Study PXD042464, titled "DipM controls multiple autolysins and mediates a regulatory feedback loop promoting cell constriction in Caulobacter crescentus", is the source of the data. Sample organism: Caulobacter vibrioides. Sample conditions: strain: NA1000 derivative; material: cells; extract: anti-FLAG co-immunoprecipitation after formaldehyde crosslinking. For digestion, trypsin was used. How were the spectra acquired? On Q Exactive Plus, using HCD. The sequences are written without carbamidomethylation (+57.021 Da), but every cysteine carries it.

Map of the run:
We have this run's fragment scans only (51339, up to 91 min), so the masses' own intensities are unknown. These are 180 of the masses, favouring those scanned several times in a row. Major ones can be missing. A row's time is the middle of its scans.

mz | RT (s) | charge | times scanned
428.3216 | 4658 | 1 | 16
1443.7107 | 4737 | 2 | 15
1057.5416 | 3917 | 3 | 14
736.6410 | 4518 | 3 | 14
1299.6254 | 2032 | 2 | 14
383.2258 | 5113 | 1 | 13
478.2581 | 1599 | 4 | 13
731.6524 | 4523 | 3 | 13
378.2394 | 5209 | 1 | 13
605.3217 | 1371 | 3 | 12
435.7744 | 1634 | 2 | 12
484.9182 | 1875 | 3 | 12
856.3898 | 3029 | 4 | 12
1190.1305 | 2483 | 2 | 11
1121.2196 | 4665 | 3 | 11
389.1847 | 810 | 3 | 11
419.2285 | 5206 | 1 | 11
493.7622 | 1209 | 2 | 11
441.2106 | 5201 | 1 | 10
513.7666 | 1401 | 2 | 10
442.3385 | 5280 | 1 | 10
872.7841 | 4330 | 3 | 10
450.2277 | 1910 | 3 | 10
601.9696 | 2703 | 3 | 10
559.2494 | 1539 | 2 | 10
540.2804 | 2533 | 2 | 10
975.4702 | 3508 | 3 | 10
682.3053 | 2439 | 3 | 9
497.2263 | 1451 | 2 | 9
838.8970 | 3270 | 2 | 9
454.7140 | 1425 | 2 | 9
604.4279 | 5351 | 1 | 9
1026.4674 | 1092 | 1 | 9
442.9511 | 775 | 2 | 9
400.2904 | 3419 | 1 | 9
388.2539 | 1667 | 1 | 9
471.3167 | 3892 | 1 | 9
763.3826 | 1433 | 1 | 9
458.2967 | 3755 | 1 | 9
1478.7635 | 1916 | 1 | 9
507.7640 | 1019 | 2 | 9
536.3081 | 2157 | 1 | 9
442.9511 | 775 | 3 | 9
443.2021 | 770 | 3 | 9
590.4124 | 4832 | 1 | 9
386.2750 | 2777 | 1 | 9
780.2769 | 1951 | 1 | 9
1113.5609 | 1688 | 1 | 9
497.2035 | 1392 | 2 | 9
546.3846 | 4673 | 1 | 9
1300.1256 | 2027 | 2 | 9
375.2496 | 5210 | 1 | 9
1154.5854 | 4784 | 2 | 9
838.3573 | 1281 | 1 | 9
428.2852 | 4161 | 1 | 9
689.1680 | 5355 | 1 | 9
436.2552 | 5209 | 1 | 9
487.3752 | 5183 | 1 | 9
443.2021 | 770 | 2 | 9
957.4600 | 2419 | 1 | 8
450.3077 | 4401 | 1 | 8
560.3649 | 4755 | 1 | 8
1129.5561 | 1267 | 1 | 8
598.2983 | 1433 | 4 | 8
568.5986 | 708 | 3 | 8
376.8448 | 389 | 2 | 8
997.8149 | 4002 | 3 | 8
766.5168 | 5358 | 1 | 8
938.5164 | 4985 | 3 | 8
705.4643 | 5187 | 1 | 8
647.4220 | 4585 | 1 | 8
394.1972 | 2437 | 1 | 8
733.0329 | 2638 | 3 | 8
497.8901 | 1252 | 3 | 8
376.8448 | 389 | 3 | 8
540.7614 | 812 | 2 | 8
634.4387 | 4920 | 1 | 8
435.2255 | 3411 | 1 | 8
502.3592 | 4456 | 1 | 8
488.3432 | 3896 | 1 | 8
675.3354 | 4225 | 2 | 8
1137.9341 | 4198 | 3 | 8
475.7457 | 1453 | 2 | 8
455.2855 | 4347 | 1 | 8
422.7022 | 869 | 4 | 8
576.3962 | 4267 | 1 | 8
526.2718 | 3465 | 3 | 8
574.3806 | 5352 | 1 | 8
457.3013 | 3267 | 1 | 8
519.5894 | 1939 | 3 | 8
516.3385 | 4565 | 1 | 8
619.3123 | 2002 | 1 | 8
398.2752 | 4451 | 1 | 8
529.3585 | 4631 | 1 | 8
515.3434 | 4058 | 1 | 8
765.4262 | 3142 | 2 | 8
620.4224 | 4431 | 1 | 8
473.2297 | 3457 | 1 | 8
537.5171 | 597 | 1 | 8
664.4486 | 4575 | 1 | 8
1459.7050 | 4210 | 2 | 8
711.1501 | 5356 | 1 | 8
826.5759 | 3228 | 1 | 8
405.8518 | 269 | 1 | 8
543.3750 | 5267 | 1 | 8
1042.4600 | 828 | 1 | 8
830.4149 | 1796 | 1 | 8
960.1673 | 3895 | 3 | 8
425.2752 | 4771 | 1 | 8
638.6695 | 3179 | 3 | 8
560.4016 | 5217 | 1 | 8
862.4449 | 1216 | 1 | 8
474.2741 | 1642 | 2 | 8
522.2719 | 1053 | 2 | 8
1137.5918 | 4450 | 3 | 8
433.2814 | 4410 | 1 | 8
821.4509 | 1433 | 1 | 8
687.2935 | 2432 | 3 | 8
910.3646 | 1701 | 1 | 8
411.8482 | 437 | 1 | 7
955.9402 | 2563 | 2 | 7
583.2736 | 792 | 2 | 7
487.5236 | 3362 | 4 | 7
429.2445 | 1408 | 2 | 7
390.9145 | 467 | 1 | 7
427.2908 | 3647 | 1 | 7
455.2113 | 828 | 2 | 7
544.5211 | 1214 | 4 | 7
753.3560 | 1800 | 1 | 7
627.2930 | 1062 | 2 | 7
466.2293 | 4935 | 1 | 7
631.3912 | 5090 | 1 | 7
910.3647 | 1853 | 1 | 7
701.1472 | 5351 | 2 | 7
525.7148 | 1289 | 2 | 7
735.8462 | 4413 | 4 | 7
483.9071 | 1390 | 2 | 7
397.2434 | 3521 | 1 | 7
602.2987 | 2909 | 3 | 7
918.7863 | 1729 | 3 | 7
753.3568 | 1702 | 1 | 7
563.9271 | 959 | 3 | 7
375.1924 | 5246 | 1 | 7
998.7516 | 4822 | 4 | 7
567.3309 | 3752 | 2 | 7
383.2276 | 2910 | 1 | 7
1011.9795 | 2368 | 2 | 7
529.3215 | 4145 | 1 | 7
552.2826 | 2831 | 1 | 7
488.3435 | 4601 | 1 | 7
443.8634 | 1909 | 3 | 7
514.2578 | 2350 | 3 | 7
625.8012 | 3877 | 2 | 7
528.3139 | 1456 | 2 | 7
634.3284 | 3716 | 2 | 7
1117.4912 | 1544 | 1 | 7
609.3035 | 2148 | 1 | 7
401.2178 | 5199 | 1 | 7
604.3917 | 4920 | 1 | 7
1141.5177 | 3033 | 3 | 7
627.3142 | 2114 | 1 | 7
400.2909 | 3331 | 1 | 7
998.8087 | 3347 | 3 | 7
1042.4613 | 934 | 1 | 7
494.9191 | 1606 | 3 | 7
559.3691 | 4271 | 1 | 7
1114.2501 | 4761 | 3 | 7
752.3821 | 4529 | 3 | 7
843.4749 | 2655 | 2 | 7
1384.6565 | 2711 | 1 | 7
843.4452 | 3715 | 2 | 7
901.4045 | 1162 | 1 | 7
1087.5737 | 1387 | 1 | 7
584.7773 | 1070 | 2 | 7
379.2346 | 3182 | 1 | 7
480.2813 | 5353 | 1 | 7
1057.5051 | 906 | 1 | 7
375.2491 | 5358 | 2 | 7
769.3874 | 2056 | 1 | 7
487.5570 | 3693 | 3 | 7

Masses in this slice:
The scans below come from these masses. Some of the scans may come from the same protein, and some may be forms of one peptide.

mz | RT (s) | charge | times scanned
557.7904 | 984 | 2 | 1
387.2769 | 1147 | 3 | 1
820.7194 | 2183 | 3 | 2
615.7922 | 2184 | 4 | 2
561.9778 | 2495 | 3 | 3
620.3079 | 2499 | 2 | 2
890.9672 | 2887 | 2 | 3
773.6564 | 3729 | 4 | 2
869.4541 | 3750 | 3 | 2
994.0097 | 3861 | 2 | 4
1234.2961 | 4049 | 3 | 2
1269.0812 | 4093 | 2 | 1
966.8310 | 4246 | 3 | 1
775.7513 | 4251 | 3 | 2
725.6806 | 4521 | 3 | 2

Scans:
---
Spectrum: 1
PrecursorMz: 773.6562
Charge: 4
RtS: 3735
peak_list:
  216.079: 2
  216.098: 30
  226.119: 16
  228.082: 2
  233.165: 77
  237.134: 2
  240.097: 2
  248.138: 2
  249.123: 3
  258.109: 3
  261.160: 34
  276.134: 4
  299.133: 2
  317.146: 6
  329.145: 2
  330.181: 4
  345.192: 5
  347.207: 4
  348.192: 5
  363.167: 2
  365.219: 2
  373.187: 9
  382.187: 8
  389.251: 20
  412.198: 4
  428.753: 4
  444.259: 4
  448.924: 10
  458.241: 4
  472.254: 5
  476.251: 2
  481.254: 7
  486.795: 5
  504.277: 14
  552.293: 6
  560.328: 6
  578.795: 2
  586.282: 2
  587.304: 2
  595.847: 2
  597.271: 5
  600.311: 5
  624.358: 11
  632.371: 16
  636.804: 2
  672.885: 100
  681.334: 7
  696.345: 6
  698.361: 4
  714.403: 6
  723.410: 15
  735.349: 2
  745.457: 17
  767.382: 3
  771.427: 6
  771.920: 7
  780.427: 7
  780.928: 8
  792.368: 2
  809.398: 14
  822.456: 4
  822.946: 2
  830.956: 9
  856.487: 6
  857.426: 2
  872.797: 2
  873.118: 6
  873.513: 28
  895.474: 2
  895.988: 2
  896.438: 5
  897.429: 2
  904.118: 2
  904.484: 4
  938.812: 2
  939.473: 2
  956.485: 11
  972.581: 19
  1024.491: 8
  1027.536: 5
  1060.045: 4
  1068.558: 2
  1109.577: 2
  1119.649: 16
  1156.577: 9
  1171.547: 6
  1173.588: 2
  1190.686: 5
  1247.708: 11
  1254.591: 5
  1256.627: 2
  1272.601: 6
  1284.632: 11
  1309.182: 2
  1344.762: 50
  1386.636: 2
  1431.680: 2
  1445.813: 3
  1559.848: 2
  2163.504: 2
Leading candidate: FLSQPFHVAEQFTNTPGAFVQLKDTIR
Estimated confidence: secure
Identified fragments:
216.098: int SQ
226.119: int QP
233.165: a2+
237.134: int HV
240.097: int EQ-H2O
248.138: int QF-CO
249.123: int FT
258.109: int EQ
261.160: b2+
276.134: int QF
299.133: int TNT-H2O
317.146: int TNT
329.145: int AEQ
330.181: b3-H2O+
348.192: b3+
363.167: int FTN
373.187: int QPF
382.187: int PFH
389.251: y3+
428.753: y7-NH3++
448.924: y12+++
458.241: b4-H2O+
472.254: int PGAFV
476.251: b4+
481.254: int PFHV
486.795: y8++
504.277: y4+
552.293: int PFHVA
560.328: y9++
578.795: b10++
595.847: y10++
600.311: int PGAFVQ
624.358: y11++
632.371: y5+
672.885: y12++
681.334: int PFHVAE
714.403: y13-H2O++
723.410: y13++
745.457: y6+
771.427: y14-H2O++
771.920: y14-NH3++
780.427: y14++
780.928: y14++ isotope
830.956: y15++
856.487: y7-NH3+
857.426: b7+
872.797: y23+++
873.513: y7+
895.474: y16-H2O++
904.484: y16++
939.473: b8-NH3+
972.581: y8+
1027.536: b9+
1060.045: y19-NH3++
1068.558: y19++
1109.577: y20-NH3++
1119.649: y9+
1156.577: b10+
1190.686: y10+
1247.708: y11+
1284.632: b11+
1344.762: y12+
1445.813: y13+
1559.848: y14+

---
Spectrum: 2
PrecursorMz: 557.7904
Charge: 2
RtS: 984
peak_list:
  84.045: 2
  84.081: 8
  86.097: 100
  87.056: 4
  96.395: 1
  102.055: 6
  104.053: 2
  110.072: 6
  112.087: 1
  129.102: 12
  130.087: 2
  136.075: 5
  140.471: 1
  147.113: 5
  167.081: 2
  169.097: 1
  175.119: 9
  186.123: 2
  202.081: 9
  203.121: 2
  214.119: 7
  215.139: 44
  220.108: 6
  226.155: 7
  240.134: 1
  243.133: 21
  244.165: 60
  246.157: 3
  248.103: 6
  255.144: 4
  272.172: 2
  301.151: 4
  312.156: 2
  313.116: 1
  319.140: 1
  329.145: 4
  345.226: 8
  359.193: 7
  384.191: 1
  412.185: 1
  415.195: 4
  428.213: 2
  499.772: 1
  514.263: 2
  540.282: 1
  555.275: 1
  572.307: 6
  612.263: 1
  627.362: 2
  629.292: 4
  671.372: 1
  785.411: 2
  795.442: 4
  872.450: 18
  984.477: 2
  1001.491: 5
Leading candidate: IESNVNVDPK
Estimated confidence: secure
Identified fragments:
84.045: Imm-E-H2O
84.081: Imm-K-NH3
86.097: Imm-L/I
87.056: Imm-N
102.055: Imm-E
129.102: y1-H2O+
130.087: y1-NH3+
147.113: y1+
186.123: int NV-CO
202.081: int SN
214.119: int NV
215.139: a2+
226.155: y2-H2O+
243.133: b2+
244.165: y2+
301.151: int SNV
312.156: b3-H2O+
329.145: int NVD
359.193: y3+
415.195: int SNVN
428.213: y8-NH3++
555.275: y5-NH3+
572.307: y5+
671.372: y6+
785.411: y7+
872.450: y8+
1001.491: y9+

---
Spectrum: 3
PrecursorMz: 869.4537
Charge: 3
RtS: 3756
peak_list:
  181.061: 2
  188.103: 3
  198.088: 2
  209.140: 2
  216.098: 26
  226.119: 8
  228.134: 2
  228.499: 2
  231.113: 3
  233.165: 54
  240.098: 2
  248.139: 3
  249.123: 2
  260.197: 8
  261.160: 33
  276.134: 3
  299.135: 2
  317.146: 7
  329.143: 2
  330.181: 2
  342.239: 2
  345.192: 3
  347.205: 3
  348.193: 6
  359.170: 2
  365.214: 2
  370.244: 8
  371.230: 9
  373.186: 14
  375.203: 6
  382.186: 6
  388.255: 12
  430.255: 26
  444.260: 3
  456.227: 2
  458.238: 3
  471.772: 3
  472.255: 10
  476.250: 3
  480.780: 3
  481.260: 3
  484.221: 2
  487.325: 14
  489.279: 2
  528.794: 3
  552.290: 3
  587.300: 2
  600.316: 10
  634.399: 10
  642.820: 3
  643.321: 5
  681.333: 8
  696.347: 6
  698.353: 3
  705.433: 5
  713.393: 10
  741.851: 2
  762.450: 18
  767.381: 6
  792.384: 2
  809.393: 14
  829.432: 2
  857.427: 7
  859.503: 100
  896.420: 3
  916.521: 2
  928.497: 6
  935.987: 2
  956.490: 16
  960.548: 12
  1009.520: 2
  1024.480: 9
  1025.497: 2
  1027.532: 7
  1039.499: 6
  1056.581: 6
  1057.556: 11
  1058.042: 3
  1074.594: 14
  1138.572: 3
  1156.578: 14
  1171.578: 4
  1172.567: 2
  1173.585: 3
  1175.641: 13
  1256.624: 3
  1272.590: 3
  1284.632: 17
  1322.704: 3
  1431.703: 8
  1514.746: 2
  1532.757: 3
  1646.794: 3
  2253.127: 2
Against scan 1, the neutral mass is about 485.26 Da lighter. Recurring here: scan 1's b2+, b3+, b4+, b7+, b9+, b10+ and b11+. Shifted by that mass: scan 1's y6+ to 260.197 (y2+ here), y7+ to 388.255 (y3+ here), y8+ to 487.325 (y4+ here), y9+ to 634.399 (y5+ here), y10+ to 705.433 (y6+ here).
Leading candidate: FLSQPFHVAEQFTNTPGAFVQLK
Estimated confidence: secure
Identified fragments:
188.103: int SQ-CO
198.088: int SQ-H2O
216.098: int SQ
226.119: int QP
228.134: int VQ
231.113: int FT-H2O
233.165: a2+
248.139: int QF-CO
249.123: int FT
260.197: y2+
261.160: b2+
276.134: int QF
299.135: int TNT-H2O
317.146: int TNT
329.143: int AEQ
330.181: b3-H2O+
348.193: b3+
370.244: y3-H2O+
371.230: y3-NH3+
373.186: int QPF
375.203: int FVQ
382.186: int PFH
388.255: y3+
430.255: y8++
458.238: b4-H2O+
471.772: y9-H2O++
472.255: int PGAFV
476.250: b4+
480.780: y9++
487.325: y4+
528.794: y10-H2O++
552.290: int PFHVA
600.316: int PGAFVQ
634.399: y5+
642.820: b11++
681.333: int PFHVAE
705.433: y6+
762.450: y7+
829.432: a7+
857.427: b7+
859.503: y8+
928.497: a8+
956.490: b8+
960.548: y9+
1009.520: b9-H2O+
1027.532: b9+
1056.581: y10-H2O+
1057.556: y10-NH3+
1074.594: y10+
1138.572: b10-H2O+
1156.578: b10+
1173.585: y21++
1175.641: y11+
1284.632: b11+
1322.704: y12+
1431.703: b12+
1514.746: b13-H2O+
1532.757: b13+
1646.794: b14+

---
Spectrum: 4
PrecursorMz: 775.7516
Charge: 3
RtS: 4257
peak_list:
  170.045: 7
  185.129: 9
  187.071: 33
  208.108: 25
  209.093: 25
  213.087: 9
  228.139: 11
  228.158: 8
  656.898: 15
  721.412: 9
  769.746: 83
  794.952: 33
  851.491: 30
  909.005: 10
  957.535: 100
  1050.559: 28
Leading candidate: QPGEPDLFEGLARPIFLNVGR
Estimated confidence: probable
Identified fragments:
185.129: int LA
187.071: int GE
208.108: b2-H2O+
209.093: b2-NH3+
213.087: int PD
656.898: y12++
721.412: y13++
769.746: precursor-H2O+++
794.952: y14++
851.491: y15++
909.005: y16++
957.535: y17++
1050.559: y19++

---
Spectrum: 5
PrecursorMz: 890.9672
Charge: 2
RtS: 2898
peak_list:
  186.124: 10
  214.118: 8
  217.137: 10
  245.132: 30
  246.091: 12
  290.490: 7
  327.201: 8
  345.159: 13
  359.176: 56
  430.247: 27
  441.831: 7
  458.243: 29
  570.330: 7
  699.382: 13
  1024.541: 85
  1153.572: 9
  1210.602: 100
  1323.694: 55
Leading candidate: IMNVIGEPIDEQGPIR
Estimated confidence: secure
Identified fragments:
186.124: int NV-CO
214.118: int NV
217.137: a2+
245.132: b2+
246.091: int MN
327.201: int NVI
345.159: int MNV
359.176: b3+
430.247: a4+
458.243: b4+
570.330: y5+
699.382: y6+
1024.541: y9+
1153.572: y10+
1210.602: y11+
1323.694: y12+

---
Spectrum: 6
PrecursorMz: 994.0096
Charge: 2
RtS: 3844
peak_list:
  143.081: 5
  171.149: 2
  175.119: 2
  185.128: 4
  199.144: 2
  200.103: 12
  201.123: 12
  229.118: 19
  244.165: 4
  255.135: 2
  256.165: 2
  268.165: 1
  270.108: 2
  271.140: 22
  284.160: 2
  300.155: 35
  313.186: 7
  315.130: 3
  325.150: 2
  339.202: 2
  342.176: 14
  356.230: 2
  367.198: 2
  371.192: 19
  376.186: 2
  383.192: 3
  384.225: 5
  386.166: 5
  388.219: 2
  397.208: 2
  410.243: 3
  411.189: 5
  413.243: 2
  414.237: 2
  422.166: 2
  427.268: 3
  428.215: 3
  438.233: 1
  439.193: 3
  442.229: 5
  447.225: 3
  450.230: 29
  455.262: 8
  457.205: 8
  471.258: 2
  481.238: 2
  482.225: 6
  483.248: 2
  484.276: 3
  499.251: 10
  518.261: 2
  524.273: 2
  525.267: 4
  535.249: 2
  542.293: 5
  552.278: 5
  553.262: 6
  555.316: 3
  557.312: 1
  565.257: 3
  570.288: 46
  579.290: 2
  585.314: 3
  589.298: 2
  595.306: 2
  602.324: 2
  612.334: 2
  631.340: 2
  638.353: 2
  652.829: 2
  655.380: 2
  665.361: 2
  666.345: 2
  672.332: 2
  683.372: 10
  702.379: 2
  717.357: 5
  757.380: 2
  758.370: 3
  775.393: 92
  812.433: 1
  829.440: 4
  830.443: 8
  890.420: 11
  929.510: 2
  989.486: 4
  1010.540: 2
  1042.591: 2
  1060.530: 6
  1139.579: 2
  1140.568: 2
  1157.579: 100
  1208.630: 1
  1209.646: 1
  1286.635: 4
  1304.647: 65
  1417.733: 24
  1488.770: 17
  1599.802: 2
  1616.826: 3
Leading candidate: DIAAQAIFPAVDPLDSTSR
Estimated confidence: secure
Identified fragments:
143.081: int AA
175.119: y1+
185.128: int IA
200.103: int AQ
201.123: a2+
229.118: b2+
256.165: int IAA
268.165: int PAV
271.140: int AAQ
300.155: b3+
313.186: int QAI
342.176: int AAQA
371.192: b4+
383.192: int PAVD
384.225: int IAAQ
450.230: y4+
471.258: a5+
481.238: b5-H2O+
482.225: b5-NH3+
499.251: b5+
542.293: a6+
552.278: b6-H2O+
553.262: b6-NH3+
565.257: y5+
570.288: b6+
579.290: y11++
652.829: y12++
655.380: a7+
665.361: b7-H2O+
666.345: b7-NH3+
683.372: b7+
757.380: y7-H2O+
758.370: y7-NH3+
775.393: y7+
812.433: b8-H2O+
830.443: b8+
890.420: y8+
989.486: y9+
1060.530: y10+
1157.579: y11+
1286.635: y12-H2O+
1304.647: y12+
1417.733: y13+
1488.770: y14+
1599.802: y15-NH3+
1616.826: y15+

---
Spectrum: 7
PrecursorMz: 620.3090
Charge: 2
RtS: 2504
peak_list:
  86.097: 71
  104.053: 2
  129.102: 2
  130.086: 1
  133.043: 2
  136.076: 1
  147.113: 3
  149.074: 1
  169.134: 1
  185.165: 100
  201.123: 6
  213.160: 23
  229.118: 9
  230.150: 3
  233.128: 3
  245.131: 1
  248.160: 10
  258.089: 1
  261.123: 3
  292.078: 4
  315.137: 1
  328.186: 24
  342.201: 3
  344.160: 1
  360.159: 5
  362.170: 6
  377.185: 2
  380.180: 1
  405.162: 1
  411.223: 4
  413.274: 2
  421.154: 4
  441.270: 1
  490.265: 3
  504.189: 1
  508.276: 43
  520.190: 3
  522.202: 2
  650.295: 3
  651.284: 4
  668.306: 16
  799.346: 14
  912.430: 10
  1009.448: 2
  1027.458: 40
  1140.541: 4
Leading candidate: VIDLMCPYTK
Estimated confidence: secure
Identified fragments:
86.097: Imm-L/I
104.053: Imm-M
129.102: y1-H2O+
130.086: y1-NH3+
133.043: Imm-C(cam)
136.076: Imm-Y
147.113: y1+
185.165: a2+
201.123: int ID-CO
213.160: b2+
229.118: int ID
230.150: y2-H2O+
233.128: int PY-CO
245.131: int LM
248.160: y2+
258.089: int CP
261.123: int PY
292.078: int MC
328.186: b3+
342.201: int IDL
344.160: int PYT-H2O
360.159: int DLM
362.170: int PYT
405.162: int LMC
411.223: y3+
413.274: a4+
421.154: int CPY
441.270: b4+
490.265: y4-H2O+
508.276: y4+
520.190: int DLMC
522.202: int CPYT
650.295: y5-H2O+
651.284: y5-NH3+
668.306: y5+
799.346: y6+
912.430: y7+
1009.448: y8-H2O+
1027.458: y8+
1140.541: y9+

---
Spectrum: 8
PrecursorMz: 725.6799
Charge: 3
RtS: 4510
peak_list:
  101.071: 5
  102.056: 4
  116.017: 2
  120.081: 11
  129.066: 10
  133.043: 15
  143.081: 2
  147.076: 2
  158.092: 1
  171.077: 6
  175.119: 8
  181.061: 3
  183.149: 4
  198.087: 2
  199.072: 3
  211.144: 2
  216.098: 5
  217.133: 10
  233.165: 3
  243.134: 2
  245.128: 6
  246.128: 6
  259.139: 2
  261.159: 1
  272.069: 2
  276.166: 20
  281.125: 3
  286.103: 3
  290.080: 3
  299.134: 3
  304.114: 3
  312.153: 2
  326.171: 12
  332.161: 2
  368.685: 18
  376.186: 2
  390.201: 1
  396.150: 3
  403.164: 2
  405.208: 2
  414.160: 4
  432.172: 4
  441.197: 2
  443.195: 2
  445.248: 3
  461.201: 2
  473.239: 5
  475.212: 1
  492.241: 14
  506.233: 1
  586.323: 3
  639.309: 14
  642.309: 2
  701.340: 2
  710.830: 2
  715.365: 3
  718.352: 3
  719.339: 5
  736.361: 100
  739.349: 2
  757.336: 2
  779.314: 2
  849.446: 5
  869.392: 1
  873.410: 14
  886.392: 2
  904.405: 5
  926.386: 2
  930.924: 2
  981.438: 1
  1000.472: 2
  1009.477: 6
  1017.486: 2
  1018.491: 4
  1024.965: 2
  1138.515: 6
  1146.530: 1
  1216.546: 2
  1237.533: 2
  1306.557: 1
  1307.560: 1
Leading candidate: no confident match

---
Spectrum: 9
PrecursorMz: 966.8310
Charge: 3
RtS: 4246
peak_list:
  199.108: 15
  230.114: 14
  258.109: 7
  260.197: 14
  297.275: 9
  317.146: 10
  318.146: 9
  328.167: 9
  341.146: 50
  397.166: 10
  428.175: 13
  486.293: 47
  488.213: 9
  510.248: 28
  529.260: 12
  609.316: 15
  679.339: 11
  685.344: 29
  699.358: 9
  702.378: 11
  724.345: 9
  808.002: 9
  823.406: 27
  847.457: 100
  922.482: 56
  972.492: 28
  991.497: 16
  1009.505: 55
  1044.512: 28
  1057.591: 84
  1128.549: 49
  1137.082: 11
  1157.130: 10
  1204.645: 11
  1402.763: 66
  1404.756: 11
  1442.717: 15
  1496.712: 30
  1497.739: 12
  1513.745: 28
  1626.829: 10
Leading candidate: AMGHIVDVVSPDQFPTFPLPTYPEIK
Estimated confidence: secure
Identified fragments:
199.108: int PT
260.197: y2+
341.146: int PDQ
397.166: b4+
428.175: int SPDQ
486.293: y4+
488.213: int PDQF
510.248: b5+
609.316: b6+
724.345: b7+
823.406: b8+
847.457: y7+
922.482: b9+
991.497: b10-H2O+
1009.505: b10+
1057.591: y9+
1137.082: y20-NH3++
1204.645: y10+
1402.763: y12+
1496.712: b14+

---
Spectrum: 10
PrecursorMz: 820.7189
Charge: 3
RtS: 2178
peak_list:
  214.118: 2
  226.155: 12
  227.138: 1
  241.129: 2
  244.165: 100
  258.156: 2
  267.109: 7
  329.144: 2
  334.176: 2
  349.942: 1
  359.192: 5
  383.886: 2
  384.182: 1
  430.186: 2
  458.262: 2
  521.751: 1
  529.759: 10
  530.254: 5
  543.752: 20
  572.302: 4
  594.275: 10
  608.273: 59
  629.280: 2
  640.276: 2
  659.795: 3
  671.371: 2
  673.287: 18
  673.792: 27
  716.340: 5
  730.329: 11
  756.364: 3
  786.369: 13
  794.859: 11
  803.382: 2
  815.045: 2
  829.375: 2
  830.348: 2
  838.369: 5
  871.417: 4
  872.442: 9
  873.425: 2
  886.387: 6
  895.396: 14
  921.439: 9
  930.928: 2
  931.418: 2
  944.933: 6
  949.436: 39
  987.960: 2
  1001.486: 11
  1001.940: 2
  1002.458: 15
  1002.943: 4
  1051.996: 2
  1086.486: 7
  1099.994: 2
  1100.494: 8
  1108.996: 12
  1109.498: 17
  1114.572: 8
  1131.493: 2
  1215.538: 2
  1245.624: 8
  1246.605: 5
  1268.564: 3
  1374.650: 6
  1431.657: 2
Compared with scan 2, this peptide measures about 1345.57 Da heavier. Shared peaks include scan 2's y2+, y3+, y5+, y6+, y8+ and y9+.
Leading candidate: TREGNDLYHEMIESNVNVDPK
Estimated confidence: secure
Identified fragments:
214.118: int NV
226.155: y2-H2O+
227.138: y2-NH3+
241.129: b2-NH3+
244.165: y2+
258.156: b2+
267.109: int HE
329.144: int NVD
359.192: y3+
458.262: y4+
543.752: b9++
572.302: y5+
608.273: b10++
671.371: y6+
673.287: b6+
673.792: b11++
730.329: b12++
756.364: y13++
786.369: b7+
794.859: b13++
815.045: precursor-NH3+++
829.375: b14-H2O++
838.369: b14++
872.442: y8+
886.387: b15-H2O++
895.396: b15++
921.439: a8+
931.418: b8-H2O+
944.933: b16++
949.436: b8+
1001.486: y9+
1001.940: b17++
1086.486: b9+
1099.994: b19-H2O++
1100.494: b19-NH3++
1108.996: b19++
1109.498: b19++ isotope
1114.572: y10+
1215.538: b10+
1245.624: y11+
1374.650: y12+

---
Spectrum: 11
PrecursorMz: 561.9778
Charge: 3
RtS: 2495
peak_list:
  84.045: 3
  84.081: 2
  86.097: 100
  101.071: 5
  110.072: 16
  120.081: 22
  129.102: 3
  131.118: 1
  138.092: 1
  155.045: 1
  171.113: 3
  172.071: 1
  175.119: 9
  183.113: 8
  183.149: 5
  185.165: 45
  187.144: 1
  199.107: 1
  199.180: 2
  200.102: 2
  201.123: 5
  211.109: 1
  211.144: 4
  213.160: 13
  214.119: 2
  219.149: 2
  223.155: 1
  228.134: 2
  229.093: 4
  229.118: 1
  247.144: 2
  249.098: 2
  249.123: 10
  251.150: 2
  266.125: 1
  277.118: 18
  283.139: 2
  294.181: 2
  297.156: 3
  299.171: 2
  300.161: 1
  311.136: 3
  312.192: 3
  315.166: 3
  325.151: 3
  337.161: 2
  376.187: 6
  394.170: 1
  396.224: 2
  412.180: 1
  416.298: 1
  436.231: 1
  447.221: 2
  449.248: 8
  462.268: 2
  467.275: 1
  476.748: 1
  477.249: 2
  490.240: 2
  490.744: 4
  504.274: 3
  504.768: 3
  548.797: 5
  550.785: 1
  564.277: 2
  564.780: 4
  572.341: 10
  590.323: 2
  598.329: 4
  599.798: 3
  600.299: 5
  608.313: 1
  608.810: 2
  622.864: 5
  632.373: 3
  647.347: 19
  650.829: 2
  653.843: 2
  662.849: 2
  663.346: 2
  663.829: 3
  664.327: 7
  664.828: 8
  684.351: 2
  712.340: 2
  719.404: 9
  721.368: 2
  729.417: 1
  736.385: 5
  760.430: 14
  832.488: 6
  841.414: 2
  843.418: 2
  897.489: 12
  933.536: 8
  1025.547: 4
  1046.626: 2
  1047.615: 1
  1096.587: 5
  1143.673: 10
Leading candidate: LVFEVAQHLGQSTVR
Estimated confidence: secure
Identified fragments:
84.045: Imm-E-H2O
86.097: Imm-L/I
101.071: Imm-Q
110.072: Imm-H
120.081: Imm-F
171.113: int VA
175.119: y1+
183.113: int TV-H2O
185.165: a2+
200.102: int AQ
201.123: int TV
211.109: int EV-H2O
213.160: b2+
219.149: int VF-CO
223.155: int HL-CO
229.118: int EV
247.144: int VF
249.123: int FE-CO
251.150: int HL
266.125: int QH
277.118: int FE
299.171: int VAQ
337.161: int AQH
376.187: int VFE
436.231: int VAQH
447.221: int FEVA
449.248: y8++
462.268: y4+
504.274: y9-H2O++
504.768: y9-NH3++
548.797: y10++
590.323: y5+
598.329: y11++
647.347: y6+
653.843: y12-H2O++
662.849: y12++
663.346: y12++ isotope
736.385: y13++
760.430: y7+
897.489: y8+
1025.547: y9+
1096.587: y10+
Another precursor seems to contribute: LNGGVTPLTLSSELKR, 3+, precursor 562.33. Ions: b2+ 228.134, y3+ 416.298, y5+ 632.373, y6+ 719.404, y7+ 832.488, y8+ 933.536, y9+ 1046.626, y10+ 1143.673

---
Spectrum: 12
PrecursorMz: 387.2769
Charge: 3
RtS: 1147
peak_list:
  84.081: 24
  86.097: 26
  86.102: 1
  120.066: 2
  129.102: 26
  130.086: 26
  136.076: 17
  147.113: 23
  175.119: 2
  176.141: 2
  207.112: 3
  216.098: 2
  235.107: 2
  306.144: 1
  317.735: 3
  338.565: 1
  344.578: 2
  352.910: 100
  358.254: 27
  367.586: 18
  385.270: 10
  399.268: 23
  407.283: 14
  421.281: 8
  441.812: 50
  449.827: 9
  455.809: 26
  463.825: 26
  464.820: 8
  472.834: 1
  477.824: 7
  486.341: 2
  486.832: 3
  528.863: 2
Leading candidate: not identified

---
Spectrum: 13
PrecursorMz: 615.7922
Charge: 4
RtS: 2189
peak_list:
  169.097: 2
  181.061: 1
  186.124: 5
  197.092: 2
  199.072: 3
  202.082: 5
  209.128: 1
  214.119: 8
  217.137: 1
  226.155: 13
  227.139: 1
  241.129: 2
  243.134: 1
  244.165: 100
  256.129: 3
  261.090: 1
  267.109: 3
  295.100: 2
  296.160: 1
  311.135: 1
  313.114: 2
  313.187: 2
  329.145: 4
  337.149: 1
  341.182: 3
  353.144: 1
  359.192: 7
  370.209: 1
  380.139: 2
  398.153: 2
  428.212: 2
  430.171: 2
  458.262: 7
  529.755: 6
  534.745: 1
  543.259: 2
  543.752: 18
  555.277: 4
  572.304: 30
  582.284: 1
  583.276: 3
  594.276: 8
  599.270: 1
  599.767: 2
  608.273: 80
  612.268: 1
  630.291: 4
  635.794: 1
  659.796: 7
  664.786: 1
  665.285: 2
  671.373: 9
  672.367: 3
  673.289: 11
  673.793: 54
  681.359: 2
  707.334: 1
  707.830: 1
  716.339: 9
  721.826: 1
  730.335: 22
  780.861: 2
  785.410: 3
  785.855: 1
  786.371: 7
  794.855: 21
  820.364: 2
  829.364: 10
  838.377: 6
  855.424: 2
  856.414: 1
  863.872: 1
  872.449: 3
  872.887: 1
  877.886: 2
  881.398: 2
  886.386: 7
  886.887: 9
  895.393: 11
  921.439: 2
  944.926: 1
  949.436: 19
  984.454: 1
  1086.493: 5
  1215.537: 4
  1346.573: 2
Same neutral mass as scan 10, in a different charge state and at about the same time. The peaks in common include that scan's b15++, b16++, y2+, y3+, y4+, y5+, y6+ and y8+.
Leading candidate: TREGNDLYHEMIESNVNVDPK
Estimated confidence: secure
Identified fragments:
186.124: int NV-CO
202.082: int SN
214.119: int NV
226.155: y2-H2O+
227.139: y2-NH3+
241.129: b2-NH3+
243.134: int IE
244.165: y2+
261.090: int EM
267.109: int HE
313.187: int VNV
329.145: int NVD
337.149: b6++
341.182: y3-H2O+
359.192: y3+
428.212: y8-NH3++
430.171: int YHE
458.262: y4+
534.745: b9-H2O++
543.259: int LYHE
543.752: b9++
555.277: y5-NH3+
572.304: y5+
599.270: b10-H2O++
599.767: b10-H2O++ isotope
608.273: b10++
630.291: b16+++
664.786: b11-H2O++
665.285: b11-NH3++
671.373: y6+
673.289: b6+
673.793: b11++
721.826: b12-NH3++
730.335: b12++
785.410: y7+
785.855: b13-H2O++
786.371: b7+
794.855: b13++
829.364: b14-H2O++
838.377: b14++
855.424: y8-NH3+
872.449: y8+
886.386: b15-H2O++
886.887: b15-NH3++
895.393: b15++
921.439: a8+
944.926: b16++
949.436: b8+
984.454: y9-NH3+
1086.493: b9+
1215.537: b10+
1346.573: b11+

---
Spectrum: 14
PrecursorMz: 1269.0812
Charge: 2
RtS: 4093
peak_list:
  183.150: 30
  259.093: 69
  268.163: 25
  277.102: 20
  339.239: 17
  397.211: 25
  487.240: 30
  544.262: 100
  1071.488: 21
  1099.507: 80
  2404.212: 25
Leading candidate: GIVDGEYDHLPEGAFYMVGPIEE
Estimated confidence: uncertain
Identified fragments:
259.093: y2-H2O+
268.163: int GPI
277.102: y2+
397.211: int LPEG
487.240: y4+
544.262: y5+
1099.507: b10+

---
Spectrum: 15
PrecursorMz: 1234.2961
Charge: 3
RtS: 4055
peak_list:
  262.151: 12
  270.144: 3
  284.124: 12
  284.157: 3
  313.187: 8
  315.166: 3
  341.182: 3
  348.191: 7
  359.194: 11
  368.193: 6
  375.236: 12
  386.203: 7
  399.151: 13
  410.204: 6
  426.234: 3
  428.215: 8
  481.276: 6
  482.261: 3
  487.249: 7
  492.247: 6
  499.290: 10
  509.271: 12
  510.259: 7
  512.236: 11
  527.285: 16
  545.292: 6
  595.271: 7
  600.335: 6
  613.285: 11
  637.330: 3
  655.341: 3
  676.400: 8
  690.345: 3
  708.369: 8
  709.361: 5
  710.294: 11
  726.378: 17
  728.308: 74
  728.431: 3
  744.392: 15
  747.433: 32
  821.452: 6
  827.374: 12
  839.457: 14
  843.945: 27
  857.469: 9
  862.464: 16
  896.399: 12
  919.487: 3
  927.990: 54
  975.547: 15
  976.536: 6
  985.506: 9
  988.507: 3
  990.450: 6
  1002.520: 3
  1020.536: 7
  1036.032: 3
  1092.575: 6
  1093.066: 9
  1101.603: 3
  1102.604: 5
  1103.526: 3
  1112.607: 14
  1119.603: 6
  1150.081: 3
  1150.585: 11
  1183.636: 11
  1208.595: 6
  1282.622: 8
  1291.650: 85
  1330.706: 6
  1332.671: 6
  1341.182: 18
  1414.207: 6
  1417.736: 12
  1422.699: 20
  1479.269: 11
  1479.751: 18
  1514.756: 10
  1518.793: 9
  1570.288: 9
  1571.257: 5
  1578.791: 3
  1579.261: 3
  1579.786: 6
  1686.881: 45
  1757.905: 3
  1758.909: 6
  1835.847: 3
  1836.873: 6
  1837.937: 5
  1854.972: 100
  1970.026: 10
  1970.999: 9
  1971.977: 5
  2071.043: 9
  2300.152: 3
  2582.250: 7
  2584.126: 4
Leading candidate: GSITSVQAIYVPADDLTDPAPATSFAHLDATTVLSR
Estimated confidence: secure
Identified fragments:
262.151: y2+
270.144: int PAT
284.124: int PAD
313.187: int QAI
315.166: int SVQ
341.182: b4-H2O+
348.191: int AIY
359.194: b4+
375.236: y3+
386.203: int SVQA
399.151: int PADD
428.215: b5-H2O+
512.236: int PADDL
527.285: b6-H2O+
545.292: b6+
613.285: int PADDLT
655.341: b7-H2O+
676.400: y6+
726.378: b8-H2O+
744.392: b8+
747.433: y7+
839.457: b9-H2O+
843.945: y16++
857.469: b9+
862.464: y8+
919.487: y18-NH3++
927.990: y18++
975.547: y9+
985.506: y19++
1002.520: b10-H2O+
1020.536: b10+
1036.032: y20++
1092.575: y21++
1101.603: b11-H2O+
1112.607: y10+
1119.603: b11+
1150.081: y22++
1183.636: y11+
1282.622: y25-H2O++
1291.650: y25++
1330.706: y12+
1332.671: y26-NH3++
1341.182: y26++
1414.207: y27-NH3++
1417.736: y13+
1422.699: y27++
1479.269: y28++
1514.756: y29++
1518.793: y14+
1570.288: y30-NH3++
1578.791: y30++
1686.881: y16+
1757.905: y17+
1758.909: y17+ isotope
1837.937: y18-NH3+
1854.972: y18+
1970.026: y19+
2071.043: y20+
2582.250: y25+

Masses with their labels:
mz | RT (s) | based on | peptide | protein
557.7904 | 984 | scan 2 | IESNVNVDPK | atpD
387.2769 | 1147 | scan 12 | unknown | -
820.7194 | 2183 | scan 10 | TREGNDLYHEMIESNVNVDPK | atpD
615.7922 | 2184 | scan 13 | TREGNDLYHEMIESNVNVDPK | atpD
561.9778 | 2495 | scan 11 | LVFEVAQHLGQSTVR | atpD
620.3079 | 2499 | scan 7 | VIDLMCPYTK | atpD
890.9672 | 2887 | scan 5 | IMNVIGEPIDEQGPIR | atpD
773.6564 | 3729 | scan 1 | FLSQPFHVAEQFTNTPGAFVQLKDTIR | atpD
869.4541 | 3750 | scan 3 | FLSQPFHVAEQFTNTPGAFVQLK | atpD
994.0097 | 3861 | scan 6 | DIAAQAIFPAVDPLDSTSR | atpD
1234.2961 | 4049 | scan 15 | GSITSVQAIYVPADDLTDPAPATSFAHLDATTVLSR | atpD
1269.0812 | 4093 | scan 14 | GIVDGEYDHLPEGAFYMVGPIEE (uncertain) | atpD, if the peptide is right
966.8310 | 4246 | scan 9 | AMGHIVDVVSPDQFPTFPLPTYPEIK | GT1-family glycosyltransferase (A0A0H3CEZ7)
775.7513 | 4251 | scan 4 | QPGEPDLFEGLARPIFLNVGR | GT1-family glycosyltransferase (A0A0H3CEZ7)
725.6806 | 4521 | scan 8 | unknown | -

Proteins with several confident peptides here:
- Scans 1, 2, 3, 5, 6, 7, 10, 11, 13 and 15: 9 peptides of ATP synthase subunit beta (atpD, Q9A2V9). These scans cover residues 101-115, 150-165, 195-204, 246-266, 364-418 and 475-501 of its 539 residues. Scan 14 may belong here too.
- Scans 4 and 9: 2 peptides of GT1-family glycosyltransferase (CCNA_03455, A0A0H3CEZ7). These scans cover residues 30-55 and 171-191 of its 363 residues.